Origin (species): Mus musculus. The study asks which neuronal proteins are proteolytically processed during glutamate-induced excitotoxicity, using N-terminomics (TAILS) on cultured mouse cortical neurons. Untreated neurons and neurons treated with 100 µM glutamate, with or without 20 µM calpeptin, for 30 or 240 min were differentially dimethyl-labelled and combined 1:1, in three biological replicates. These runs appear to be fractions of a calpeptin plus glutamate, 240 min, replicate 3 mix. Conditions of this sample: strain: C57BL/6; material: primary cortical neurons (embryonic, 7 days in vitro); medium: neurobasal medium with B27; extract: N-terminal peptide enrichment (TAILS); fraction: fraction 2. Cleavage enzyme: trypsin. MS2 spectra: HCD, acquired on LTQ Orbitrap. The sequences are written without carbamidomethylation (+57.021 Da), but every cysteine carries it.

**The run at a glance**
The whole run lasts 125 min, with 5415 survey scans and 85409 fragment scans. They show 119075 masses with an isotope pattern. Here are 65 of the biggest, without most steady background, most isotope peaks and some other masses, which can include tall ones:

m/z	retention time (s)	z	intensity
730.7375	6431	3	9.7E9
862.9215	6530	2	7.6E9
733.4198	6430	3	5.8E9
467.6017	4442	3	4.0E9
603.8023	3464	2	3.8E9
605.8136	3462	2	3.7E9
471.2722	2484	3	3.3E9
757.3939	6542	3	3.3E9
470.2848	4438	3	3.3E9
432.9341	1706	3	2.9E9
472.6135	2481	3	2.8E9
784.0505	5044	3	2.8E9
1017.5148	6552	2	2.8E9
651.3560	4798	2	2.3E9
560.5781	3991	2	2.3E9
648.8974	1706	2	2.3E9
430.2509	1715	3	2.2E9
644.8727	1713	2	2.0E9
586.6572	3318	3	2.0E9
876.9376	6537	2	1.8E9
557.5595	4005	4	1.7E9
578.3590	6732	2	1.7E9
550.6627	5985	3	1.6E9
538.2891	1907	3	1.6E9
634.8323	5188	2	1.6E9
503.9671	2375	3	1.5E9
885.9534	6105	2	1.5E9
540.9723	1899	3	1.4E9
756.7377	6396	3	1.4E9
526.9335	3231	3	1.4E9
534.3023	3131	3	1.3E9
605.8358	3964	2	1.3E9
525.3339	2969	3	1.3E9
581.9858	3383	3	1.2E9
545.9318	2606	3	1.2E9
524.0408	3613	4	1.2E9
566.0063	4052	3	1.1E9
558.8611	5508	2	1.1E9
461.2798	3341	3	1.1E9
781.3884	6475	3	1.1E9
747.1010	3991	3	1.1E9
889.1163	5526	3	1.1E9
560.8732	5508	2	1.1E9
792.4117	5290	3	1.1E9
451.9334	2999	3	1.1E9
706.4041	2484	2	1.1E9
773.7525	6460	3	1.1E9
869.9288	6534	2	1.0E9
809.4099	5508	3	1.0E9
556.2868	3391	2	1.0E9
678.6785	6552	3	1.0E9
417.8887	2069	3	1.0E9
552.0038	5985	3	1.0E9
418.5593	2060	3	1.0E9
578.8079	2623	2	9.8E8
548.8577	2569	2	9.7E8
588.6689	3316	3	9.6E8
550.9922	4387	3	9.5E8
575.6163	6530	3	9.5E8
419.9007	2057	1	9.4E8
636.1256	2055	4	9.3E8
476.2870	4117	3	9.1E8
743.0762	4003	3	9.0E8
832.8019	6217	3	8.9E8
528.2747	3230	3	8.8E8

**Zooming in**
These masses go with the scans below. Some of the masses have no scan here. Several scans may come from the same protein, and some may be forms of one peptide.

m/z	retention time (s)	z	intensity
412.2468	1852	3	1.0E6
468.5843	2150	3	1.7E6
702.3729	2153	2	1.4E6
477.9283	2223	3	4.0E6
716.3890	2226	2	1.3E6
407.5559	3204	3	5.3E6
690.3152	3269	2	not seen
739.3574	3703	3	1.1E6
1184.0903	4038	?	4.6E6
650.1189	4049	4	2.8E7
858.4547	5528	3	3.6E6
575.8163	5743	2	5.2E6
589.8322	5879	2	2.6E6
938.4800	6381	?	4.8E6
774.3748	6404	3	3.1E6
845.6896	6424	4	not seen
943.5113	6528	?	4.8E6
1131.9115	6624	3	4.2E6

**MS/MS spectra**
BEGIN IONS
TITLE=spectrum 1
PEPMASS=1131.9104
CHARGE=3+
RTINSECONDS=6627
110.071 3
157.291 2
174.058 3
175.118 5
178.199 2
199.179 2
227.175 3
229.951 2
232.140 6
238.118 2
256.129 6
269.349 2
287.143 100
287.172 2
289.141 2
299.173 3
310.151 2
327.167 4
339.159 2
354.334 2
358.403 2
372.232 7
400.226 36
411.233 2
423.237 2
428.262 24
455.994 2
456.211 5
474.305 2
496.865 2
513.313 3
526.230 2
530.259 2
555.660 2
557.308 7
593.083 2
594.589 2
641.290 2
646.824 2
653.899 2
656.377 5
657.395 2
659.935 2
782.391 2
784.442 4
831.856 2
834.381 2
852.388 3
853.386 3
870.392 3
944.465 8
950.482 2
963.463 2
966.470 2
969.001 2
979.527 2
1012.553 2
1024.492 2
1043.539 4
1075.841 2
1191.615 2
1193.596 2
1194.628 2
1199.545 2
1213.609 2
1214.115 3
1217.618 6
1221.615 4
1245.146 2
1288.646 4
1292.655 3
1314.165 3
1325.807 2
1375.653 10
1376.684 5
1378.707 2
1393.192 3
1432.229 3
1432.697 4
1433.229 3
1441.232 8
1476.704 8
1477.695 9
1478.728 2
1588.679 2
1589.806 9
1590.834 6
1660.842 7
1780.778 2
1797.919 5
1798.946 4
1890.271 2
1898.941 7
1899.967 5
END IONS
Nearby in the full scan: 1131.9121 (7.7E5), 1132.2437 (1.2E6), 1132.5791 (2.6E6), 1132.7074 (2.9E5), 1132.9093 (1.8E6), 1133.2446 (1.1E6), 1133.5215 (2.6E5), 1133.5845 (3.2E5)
Suggested sequence: (+42.01)-MLLLPSAAEGQGTAITHALTSASSVCQVEPVGR
Est. probability: 0.99
Annotation: y1 (175.118); y2 (232.140); y4 (428.262); y5 (557.308); y6 (656.377); y7 (784.442); y8 (944.465); y9 (1043.539); y11 (1217.618); y12 (1288.646); y13 (1375.653); y14 (1476.704); y15 (1589.806); y16 (1660.842); y17 (1797.919); y18 (1898.941); y24²⁺ (1213.609); y29²⁺ (1441.232); b1 (174.058); b2 (287.143); b3 (400.226); b4 (513.313); y4-NH3 (411.233); y29-H2O²⁺ (1432.229); y29-NH3²⁺ (1432.697); b12-NH3 (1193.596); b15-NH3 (1478.728); b19-H2O (1899.967); a3 (372.232); internal LL (227.175); internal PSA-H2O (238.118); internal PSA (256.129); internal THA (310.151); internal PSAA (327.167); internal AITH (423.237); internal PSAAE (456.211); H immonium (110.071); y24²⁺ isotope (1214.115); y14 isotope (1477.695)

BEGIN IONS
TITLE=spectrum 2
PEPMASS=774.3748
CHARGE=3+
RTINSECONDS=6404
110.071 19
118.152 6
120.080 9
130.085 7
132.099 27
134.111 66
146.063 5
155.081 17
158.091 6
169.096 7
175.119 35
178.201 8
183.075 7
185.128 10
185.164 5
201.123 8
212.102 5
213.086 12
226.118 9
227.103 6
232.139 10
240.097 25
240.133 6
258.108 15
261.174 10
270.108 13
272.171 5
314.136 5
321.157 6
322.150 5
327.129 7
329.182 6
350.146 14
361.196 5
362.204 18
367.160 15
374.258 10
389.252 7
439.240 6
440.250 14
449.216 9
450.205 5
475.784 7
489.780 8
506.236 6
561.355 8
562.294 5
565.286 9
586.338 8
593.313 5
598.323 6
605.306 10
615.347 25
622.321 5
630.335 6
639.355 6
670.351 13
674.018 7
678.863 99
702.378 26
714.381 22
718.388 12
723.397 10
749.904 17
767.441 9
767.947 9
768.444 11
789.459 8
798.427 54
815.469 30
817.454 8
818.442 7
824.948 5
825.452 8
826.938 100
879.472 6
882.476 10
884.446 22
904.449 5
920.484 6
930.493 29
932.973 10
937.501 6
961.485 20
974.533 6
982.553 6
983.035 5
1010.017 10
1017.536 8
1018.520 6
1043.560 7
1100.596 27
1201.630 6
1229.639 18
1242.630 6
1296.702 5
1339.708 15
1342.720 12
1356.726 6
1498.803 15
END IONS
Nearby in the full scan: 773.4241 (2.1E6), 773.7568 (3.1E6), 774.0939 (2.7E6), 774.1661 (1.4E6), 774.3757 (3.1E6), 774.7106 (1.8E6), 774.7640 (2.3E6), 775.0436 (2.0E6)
Suggested sequence: (+42.01)-MEPGPDGPAAPGPAAIREGWFR
Est. probability: 0.99
Annotation: y1 (175.119); y4 (565.286); y11²⁺ (630.335); y12 (1356.726); y12²⁺ (678.863); y13²⁺ (714.381); y14 (1498.803); y14²⁺ (749.904); y15²⁺ (798.427); y16²⁺ (826.938); y17²⁺ (884.446); y18²⁺ (932.973); y19²⁺ (961.485); y20²⁺ (1010.017); y1-NH3 (158.091); y8-NH3 (1017.536); y10-NH3²⁺ (593.313); y11-NH3 (1242.630); y12-NH3 (1339.708); y12-NH3²⁺ (670.351); a1 (146.063); internal GPA (226.118); internal PAA (240.133); internal GPD (270.108); internal GPDG (327.129); internal PGPD (367.160); F immonium (120.080)

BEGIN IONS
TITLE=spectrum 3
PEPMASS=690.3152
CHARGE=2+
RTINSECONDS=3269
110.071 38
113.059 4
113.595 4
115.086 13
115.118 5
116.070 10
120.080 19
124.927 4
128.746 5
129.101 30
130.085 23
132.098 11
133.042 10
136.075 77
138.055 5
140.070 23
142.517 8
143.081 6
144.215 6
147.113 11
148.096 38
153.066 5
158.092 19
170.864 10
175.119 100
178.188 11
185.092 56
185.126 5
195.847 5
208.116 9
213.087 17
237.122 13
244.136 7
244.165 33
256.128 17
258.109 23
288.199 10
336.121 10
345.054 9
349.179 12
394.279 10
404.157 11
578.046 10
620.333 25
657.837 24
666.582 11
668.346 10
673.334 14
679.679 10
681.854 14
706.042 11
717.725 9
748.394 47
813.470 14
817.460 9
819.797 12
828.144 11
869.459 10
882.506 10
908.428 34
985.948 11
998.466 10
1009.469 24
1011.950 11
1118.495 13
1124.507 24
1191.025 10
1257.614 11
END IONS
Suggested sequence: (+42.01)-AAADTCGAGTLSSR
Est. probability: 0.99
Annotation: y1 (175.119); y3 (349.179); y6 (620.333); y8 (748.394); y9 (908.428); y10 (1009.469); y11 (1124.507); b2 (185.092); b3 (256.128); b12 (1118.495); y1-NH3 (158.092); y2-H2O (244.136); internal AAD (258.109); C(cam) immonium (133.042)

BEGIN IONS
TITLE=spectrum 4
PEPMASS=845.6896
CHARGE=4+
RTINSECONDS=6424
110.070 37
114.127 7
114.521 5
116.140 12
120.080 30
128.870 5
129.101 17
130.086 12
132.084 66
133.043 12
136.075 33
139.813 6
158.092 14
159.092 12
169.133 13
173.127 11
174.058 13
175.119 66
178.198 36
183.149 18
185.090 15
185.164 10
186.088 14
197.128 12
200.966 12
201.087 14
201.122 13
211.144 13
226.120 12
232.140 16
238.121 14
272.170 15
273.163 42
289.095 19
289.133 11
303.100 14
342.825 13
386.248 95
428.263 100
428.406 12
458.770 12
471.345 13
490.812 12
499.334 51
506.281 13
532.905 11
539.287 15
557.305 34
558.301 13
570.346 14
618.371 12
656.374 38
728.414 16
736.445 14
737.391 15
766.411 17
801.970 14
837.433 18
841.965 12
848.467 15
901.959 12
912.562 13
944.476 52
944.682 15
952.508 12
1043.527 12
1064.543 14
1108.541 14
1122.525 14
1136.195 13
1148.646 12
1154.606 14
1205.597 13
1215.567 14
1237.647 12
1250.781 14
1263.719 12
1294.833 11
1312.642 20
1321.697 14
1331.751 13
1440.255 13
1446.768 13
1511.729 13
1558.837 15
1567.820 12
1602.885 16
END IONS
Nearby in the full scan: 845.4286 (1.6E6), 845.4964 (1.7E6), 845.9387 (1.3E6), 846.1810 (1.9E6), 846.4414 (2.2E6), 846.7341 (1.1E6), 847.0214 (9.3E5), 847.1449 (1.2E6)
Suggested sequence: (+28.03)-MLLLPSAAEGQGTAITHALTSASSVCQVEPVGR
Est. probability: 0.40
Other contenders: other - 0.60
Annotation: y1 (175.119); y2 (232.140); y4 (428.263); y5 (557.305); y6 (656.374); y8 (944.476); y9 (1043.527); b2 (273.163); b3 (386.248); b4 (499.334); b19²⁺ (952.508); y1-NH3 (158.092); y5-H2O (539.287); y7-H2O (766.411); b7-H2O (736.445); a1 (132.084); internal PV-CO (169.133); internal LP-CO (183.149); internal PS (185.090); internal GQ (186.088); internal PV (197.128); internal AE (201.087); internal LP (211.144); internal CQ (289.095); H immonium (110.070); C(cam) immonium (133.043)

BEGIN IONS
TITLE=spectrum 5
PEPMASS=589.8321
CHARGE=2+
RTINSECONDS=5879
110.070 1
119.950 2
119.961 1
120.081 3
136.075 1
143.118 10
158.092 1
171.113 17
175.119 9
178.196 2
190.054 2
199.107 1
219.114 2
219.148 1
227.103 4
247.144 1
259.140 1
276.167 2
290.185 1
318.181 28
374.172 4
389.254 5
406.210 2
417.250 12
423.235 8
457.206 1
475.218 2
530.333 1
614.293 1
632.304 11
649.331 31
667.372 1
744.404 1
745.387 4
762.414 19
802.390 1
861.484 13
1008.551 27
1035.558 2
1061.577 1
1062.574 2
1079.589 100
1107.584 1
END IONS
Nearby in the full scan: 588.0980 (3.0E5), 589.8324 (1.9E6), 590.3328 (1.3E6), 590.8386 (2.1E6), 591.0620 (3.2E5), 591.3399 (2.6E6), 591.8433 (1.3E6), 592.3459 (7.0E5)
Suggested sequence: (+28.03)-AAFVLPEFTR
Est. probability: 0.90
Annotation: y1 (175.119); y2 (276.167); y3 (423.235); y5 (649.331); y6 (762.414); y7 (861.484); y8 (1008.551); y9 (1079.589); b2 (171.113); b3 (318.181); b4 (417.250); b5 (530.333); y1-NH3 (158.092); y2-NH3 (259.140); y3-NH3 (406.210); y5-NH3 (632.304); y6-H2O (744.404); y6-NH3 (745.387); y9-H2O (1061.577); a2 (143.118); a3 (290.185); a4 (389.254); internal PE-CO (199.107); internal AF (219.114); internal FV-CO (219.148); internal PE (227.103); internal FV (247.144); internal PEF (374.172); internal PEFT (475.218); F immonium (120.081); y9-H2O isotope (1062.574)

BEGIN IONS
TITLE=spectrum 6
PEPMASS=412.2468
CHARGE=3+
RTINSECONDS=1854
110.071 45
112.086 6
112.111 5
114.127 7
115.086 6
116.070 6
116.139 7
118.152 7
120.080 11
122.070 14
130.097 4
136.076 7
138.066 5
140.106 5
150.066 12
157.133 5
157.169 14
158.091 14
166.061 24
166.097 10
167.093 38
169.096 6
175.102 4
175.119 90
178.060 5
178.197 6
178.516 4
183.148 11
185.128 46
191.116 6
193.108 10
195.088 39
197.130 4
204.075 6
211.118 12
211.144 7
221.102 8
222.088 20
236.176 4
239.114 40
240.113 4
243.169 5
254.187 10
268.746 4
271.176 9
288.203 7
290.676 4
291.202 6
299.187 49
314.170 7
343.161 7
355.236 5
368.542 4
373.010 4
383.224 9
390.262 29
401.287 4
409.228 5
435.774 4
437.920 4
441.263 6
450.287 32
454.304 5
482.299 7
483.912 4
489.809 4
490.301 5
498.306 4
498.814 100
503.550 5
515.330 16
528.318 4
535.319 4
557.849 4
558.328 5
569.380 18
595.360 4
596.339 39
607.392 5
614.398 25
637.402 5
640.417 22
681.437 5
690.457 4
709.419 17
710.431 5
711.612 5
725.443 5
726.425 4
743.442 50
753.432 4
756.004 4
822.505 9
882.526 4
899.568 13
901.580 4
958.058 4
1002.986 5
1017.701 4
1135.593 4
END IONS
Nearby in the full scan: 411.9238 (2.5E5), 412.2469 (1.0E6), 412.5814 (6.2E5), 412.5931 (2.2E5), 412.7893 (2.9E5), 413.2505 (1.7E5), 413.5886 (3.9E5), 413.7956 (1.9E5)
Suggested sequence: THPK(+14.02)E(+14.02)VNILR
Est. probability: 0.90
Annotation: y1 (175.119); y2 (288.203); y3 (401.287); y4 (515.330); y5 (614.398); y7 (899.568); y7²⁺ (450.287); y8²⁺ (498.814); b2 (239.114); y1-NH3 (158.091); y2-NH3 (271.176); y4-NH3 (498.306); y5-NH3²⁺ (299.187); y8-H2O²⁺ (489.809); y8-NH3²⁺ (490.301); b2-H2O (221.102); a2 (211.118); internal PK(+14.02)E(+14.02)V (482.299); internal PK(+14.02)E(+14.02)VN (596.339); H immonium (110.071); R-NH3 immonium (112.086)

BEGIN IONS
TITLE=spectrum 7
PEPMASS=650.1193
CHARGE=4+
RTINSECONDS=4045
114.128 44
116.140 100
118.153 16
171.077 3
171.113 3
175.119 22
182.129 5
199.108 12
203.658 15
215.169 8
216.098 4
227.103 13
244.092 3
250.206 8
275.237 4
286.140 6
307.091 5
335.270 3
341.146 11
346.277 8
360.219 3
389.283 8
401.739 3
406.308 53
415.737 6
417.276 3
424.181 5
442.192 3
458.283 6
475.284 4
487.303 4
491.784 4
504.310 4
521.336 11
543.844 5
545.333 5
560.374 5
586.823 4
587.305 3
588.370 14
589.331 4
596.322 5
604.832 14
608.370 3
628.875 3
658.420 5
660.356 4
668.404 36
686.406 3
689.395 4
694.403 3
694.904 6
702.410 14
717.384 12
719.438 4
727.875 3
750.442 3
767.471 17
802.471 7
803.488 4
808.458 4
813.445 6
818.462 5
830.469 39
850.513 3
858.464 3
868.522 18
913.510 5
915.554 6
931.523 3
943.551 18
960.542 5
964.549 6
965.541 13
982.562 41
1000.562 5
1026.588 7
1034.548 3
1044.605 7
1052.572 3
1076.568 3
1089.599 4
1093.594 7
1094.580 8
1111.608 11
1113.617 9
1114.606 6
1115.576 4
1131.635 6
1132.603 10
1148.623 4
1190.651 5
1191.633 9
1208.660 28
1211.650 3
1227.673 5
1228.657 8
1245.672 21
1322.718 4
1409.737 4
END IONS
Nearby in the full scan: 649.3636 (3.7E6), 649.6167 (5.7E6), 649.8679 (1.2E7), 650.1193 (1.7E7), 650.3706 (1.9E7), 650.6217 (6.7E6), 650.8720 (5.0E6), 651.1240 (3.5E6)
Suggested sequence: (+32.06)-LIGDAAK(+32.06)NQVAMNPQNTVFDAK(+32.06)R
Est. probability: 0.40
Other contenders: other - 0.60
Annotation: y1 (175.119); y2 (335.270); y3 (406.308); y3²⁺ (203.658); y4 (521.336); y5 (668.404); y6 (767.471); y7 (868.522); y8 (982.562); y8²⁺ (491.784); b15²⁺ (808.458); b18²⁺ (965.541); y3-NH3 (389.283); y4-NH3 (504.310); y6-NH3 (750.442); y7-H2O (850.513); y8-H2O (964.549); y9-NH3 (1093.594); y10-NH3 (1190.651); y20-H2O²⁺ (1132.603); a1 (118.153); internal GDA (244.092); internal IGD (286.140); internal AAK(+32.06)N (417.276)

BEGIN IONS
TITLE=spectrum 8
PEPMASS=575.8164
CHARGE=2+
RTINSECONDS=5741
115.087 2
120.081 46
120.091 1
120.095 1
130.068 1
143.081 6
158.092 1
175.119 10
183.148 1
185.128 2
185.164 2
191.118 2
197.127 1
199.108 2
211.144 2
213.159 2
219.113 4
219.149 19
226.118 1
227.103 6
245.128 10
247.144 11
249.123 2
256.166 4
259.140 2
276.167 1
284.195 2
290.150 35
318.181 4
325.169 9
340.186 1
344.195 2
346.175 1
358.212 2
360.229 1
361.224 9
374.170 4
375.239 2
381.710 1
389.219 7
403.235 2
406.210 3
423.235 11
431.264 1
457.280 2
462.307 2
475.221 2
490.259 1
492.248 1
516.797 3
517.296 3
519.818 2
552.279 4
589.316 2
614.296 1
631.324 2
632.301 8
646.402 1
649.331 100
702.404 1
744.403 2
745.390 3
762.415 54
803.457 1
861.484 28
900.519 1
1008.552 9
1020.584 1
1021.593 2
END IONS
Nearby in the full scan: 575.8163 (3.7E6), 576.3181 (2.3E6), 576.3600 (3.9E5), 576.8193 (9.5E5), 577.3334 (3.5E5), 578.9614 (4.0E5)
Relative to scan 5, this peptide measures about 28.03 Da lighter. Recurring here: scan 5's y1, y2, y3, y5, y6, y7 and y8. Moved by the same mass: that scan's b2 to 143.081, b3 to 290.150, b4 to 389.219.
Suggested sequence: AAFVLPEFTR
Est. probability: 0.99
Annotation: y1 (175.119); y2 (276.167); y3 (423.235); y4 (552.279); y5 (649.331); y5²⁺ (325.169); y6 (762.415); y6²⁺ (381.710); y7 (861.484); y8 (1008.552); b2 (143.081); b3 (290.150); b4 (389.219); y1-NH3 (158.092); y2-NH3 (259.140); y3-NH3 (406.210); y5-H2O (631.324); y5-NH3 (632.301); y6-H2O (744.403); y6-NH3 (745.390); a2 (115.087); a4 (361.224); internal LP-CO (183.148); internal VL-CO (185.164); internal AF-CO (191.118); internal PE-CO (199.108); internal LP (211.144); internal VL (213.159); internal AF (219.113); internal FV-CO (219.149); internal PE (227.103); internal FV (247.144); internal FT (249.123); internal AFV (318.181); internal LPE (340.186); internal FVL (360.229); internal PEF (374.170); internal AFVL (431.264); internal FVLP (457.280); internal PEFT (475.221); F immonium (120.081)

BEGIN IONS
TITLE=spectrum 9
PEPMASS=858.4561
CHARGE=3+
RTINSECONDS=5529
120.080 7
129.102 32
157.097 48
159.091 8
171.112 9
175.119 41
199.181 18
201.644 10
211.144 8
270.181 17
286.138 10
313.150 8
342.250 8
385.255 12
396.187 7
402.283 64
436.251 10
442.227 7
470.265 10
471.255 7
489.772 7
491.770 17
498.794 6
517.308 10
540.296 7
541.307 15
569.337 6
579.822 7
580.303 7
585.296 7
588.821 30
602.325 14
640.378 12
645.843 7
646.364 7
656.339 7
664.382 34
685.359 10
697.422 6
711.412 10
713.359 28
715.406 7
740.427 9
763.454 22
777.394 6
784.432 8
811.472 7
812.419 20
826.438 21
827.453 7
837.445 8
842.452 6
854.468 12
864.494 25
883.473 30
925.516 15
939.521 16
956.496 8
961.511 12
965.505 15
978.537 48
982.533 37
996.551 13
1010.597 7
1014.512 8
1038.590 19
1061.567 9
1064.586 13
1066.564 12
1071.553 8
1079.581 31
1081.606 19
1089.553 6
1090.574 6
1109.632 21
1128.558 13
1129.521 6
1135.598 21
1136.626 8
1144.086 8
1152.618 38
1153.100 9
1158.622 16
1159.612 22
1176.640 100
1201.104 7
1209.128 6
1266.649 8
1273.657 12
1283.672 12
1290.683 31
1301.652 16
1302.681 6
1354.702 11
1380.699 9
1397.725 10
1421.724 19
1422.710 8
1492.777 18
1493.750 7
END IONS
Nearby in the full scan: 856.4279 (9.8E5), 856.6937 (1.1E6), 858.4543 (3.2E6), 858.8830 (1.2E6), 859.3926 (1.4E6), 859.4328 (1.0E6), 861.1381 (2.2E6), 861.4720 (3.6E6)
Suggested sequence: LIGDAAK(+28.03)NQVAM(+15.99)NPQNTVFDAK(+28.03)R
Est. probability: 0.75
Other contenders: other - 0.25
Annotation: y1 (175.119); y3 (402.283); y3²⁺ (201.644); y4 (517.308); y5 (664.382); y6 (763.454); y7 (864.494); y8 (978.537); y8²⁺ (489.772); y10²⁺ (602.325); b5 (470.265); b6 (541.307); b7 (697.422); b8 (811.472); b9 (939.521); b10 (1038.590); b11 (1109.632); y3-NH3 (385.255); y5-H2O (646.364); y8-NH3 (961.511); y9-NH3 (1089.553); a2 (199.181); a10 (1010.597); internal IGD (286.138); F immonium (120.080)

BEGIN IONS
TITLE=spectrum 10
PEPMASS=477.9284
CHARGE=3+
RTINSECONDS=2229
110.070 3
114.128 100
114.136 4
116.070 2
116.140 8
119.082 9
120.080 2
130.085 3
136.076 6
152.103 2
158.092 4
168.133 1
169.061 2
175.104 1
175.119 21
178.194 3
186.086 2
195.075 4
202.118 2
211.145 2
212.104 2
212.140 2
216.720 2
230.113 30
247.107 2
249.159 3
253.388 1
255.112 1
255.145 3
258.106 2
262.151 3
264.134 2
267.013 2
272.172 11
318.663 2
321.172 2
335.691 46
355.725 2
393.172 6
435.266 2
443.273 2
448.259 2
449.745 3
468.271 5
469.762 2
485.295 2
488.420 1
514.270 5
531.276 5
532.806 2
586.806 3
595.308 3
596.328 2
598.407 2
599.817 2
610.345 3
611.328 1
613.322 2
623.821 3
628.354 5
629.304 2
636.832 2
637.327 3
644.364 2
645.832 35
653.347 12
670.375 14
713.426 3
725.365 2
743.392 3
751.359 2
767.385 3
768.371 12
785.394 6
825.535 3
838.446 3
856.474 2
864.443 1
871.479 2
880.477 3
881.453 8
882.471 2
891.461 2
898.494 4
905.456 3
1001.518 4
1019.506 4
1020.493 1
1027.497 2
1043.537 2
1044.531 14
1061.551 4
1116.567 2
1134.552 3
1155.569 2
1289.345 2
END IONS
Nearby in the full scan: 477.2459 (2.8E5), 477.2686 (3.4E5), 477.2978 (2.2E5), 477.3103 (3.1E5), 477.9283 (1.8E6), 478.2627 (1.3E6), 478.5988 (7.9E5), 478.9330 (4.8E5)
Suggested sequence: (+28.03)-LTQYIDGQGRPR
Est. probability: 0.90
Annotation: y1 (175.119); y2 (272.172); y4 (485.295); y6 (670.375); y6²⁺ (335.691); y8 (898.494); y8²⁺ (449.745); y9 (1061.551); y9²⁺ (531.276); y10²⁺ (595.308); y11²⁺ (645.832); y1-NH3 (158.092); y2-NH3 (255.145); y4-NH3 (468.271); y5-NH3 (596.328); y6-NH3 (653.347); y7-H2O (767.385); y7-NH3 (768.371); y8-H2O (880.477); y8-NH3 (881.453); y9-H2O (1043.537); y9-NH3 (1044.531); y11-H2O²⁺ (636.832); a1 (114.128); internal GQ (186.086); internal TQ-CO (202.118); internal TQ-H2O (212.104); internal TQ (230.113); Y immonium (136.076)

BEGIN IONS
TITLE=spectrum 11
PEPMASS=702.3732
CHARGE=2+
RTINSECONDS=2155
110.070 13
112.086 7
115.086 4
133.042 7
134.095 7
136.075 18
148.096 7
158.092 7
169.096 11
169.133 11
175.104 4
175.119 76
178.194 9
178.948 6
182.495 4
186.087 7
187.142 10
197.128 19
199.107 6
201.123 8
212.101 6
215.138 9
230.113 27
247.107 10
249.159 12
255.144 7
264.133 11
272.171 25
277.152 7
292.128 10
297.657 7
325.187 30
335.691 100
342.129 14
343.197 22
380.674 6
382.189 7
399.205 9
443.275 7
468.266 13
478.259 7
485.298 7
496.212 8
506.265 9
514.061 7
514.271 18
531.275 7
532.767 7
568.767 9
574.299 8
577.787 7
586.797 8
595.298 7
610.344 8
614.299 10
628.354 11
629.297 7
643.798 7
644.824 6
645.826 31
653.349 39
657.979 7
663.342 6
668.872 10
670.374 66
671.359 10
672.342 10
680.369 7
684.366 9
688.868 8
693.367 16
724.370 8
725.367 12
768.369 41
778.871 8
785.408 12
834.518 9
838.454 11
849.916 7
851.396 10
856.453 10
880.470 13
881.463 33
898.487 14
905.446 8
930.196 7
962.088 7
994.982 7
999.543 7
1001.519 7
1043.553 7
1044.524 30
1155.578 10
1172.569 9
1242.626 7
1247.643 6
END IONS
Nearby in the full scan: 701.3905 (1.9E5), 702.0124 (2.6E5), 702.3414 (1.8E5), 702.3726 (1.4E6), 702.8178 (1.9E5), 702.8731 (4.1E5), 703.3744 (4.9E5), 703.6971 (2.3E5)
Against scan 10, the neutral mass is about 28.03 Da lighter. Recurring here: scan 10's y2, y4, y6, y6²⁺, y8, y9²⁺, y10²⁺ and y11²⁺.
Suggested sequence: LTQYIDGQGRPR
Est. probability: 0.99
Annotation: y1 (175.119); y2 (272.171); y4 (485.298); y6 (670.374); y6²⁺ (335.691); y7 (785.408); y8 (898.487); y9²⁺ (531.275); y10²⁺ (595.298); y11²⁺ (645.826); b2 (215.138); b3 (343.197); b4 (506.265); y1-NH3 (158.092); y2-NH3 (255.144); y4-NH3 (468.266); y6-NH3 (653.349); y7-NH3 (768.369); y8-H2O (880.470); y8-NH3 (881.463); y9-H2O (1043.553); y9-NH3 (1044.524); y10-NH3 (1172.569); y10-NH3²⁺ (586.797); b2-H2O (197.128); b3-H2O (325.187); a2 (187.142); precursor-H2O²⁺ (693.367); internal GQ (186.087); internal TQ-H2O (212.101); internal TQ (230.113); internal YI-CO (249.159); internal QY-CO (264.133); internal YI (277.152); internal QY (292.128); R-NH3 immonium (112.086); Y immonium (136.075)

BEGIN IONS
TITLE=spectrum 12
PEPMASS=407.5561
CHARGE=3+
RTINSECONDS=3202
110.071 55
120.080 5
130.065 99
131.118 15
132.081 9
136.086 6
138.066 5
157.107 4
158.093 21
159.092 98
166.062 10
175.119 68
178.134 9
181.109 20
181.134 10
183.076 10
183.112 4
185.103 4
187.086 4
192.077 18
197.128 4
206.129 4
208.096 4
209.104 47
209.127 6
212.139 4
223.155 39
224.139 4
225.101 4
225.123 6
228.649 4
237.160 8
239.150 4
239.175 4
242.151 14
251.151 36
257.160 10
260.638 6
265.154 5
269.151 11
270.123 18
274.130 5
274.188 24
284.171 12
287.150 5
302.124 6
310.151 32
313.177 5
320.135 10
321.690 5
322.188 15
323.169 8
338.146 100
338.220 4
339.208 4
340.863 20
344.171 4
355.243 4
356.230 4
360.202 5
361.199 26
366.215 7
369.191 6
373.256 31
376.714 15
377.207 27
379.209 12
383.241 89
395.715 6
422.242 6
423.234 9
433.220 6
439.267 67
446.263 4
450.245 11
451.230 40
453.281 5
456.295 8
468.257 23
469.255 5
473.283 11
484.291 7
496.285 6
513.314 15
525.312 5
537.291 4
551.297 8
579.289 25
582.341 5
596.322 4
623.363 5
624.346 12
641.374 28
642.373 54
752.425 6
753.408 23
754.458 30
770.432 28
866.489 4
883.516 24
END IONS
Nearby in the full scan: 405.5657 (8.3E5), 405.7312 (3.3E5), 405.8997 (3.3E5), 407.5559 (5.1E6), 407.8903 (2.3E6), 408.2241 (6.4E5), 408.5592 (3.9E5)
Suggested sequence: unidentified

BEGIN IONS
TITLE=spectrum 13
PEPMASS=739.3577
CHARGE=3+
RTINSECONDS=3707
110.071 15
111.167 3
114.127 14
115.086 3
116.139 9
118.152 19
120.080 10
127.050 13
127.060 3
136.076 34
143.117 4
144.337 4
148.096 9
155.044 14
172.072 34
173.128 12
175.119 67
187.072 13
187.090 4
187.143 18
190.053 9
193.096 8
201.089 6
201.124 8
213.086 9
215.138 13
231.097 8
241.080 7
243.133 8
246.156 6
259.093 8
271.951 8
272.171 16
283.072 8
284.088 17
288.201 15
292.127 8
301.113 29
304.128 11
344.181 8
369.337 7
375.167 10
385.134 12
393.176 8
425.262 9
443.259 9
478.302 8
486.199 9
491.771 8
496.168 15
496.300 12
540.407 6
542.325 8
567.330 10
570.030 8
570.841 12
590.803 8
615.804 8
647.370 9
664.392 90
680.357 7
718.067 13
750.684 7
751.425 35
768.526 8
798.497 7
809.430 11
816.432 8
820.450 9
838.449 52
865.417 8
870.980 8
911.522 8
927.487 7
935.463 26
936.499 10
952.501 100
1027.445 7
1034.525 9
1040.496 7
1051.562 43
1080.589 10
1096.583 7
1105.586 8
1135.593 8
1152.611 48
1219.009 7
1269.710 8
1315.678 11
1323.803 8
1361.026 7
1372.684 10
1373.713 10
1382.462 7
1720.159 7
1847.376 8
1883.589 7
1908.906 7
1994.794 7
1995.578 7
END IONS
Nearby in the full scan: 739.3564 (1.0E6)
Suggested sequence: GNEETLEAGYTVNSSPAAHIR
Est. probability: 0.99
Annotation: y1 (175.119); y2 (288.201); y3 (425.262); y4 (496.300); y5 (567.330); y6 (664.392); y7 (751.425); y8 (838.449); y9 (952.501); y10 (1051.562); y11 (1152.611); y12 (1315.678); y13 (1372.684); b2 (172.072); b3 (301.113); y6-NH3 (647.370); y8-H2O (820.450); y9-NH3 (935.463); y10-NH3 (1034.525); y11-NH3 (1135.593); b2-NH3 (155.044); b3-NH3 (284.088); internal TV-CO (173.128); internal TL-CO (187.143); internal EA (201.089); internal TV (201.124); internal ET-H2O (213.086); internal TL (215.138); internal ET (231.097); internal EE-H2O (241.080); internal LE (243.133); internal EE (259.093); internal AGY (292.127); internal ETL (344.181); internal AGYT (393.176); H immonium (110.071); Y immonium (136.076)

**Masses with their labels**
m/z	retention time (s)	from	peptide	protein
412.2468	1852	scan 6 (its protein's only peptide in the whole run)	THPK(+14.02)E(+14.02)VNILR	Chl1 (rests on one peptide)
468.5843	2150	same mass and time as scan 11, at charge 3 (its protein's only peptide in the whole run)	LTQYIDGQGRPR	Camk2b (or a close relative) (rests on one peptide)
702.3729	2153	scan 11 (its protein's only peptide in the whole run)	LTQYIDGQGRPR	Camk2b (or a close relative) (rests on one peptide)
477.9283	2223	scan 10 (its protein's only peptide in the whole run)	(+28.03)-LTQYIDGQGRPR	Camk2b (or a close relative) (rests on one peptide)
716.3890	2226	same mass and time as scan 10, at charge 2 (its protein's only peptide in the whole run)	(+28.03)-LTQYIDGQGRPR	Camk2b (or a close relative) (rests on one peptide)
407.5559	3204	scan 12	not assigned	-
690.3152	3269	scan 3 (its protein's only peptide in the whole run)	(+42.01)-AAADTCGAGTLSSR	Elp4 (rests on one peptide)
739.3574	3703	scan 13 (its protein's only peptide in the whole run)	GNEETLEAGYTVNSSPAAHIR	Polr2m (rests on one peptide)
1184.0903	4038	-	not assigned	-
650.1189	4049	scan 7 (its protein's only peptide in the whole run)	(+32.06)-LIGDAAK(+32.06)NQVAMNPQNTVFDAK(+32.06)R (only a guess)	Hspa1l, if the peptide is right (rests on one peptide)
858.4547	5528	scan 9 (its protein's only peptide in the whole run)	LIGDAAK(+28.03)NQVAM(+15.99)NPQNTVFDAK(+28.03)R (uncertain)	Hspa1l, if the peptide is right (rests on one peptide)
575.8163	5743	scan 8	AAFVLPEFTR	Srm
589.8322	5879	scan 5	(+28.03)-AAFVLPEFTR	Srm
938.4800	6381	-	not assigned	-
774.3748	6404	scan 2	(+42.01)-MEPGPDGPAAPGPAAIREGWFR	Srm
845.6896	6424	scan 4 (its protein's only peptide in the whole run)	(+28.03)-MLLLPSAAEGQGTAITHALTSASSVCQVEPVGR (only a guess)	Dnajc2, if the peptide is right (rests on one peptide)
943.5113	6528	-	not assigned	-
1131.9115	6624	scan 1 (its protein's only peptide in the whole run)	(+42.01)-MLLLPSAAEGQGTAITHALTSASSVCQVEPVGR	Dnajc2 (rests on one peptide)

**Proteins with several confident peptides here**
- Scans 2, 5 and 8: 2 peptides of Spermidine synthase (Srm, Q64674). These scans cover residues 1-22 and 286-295 of its 302 residues.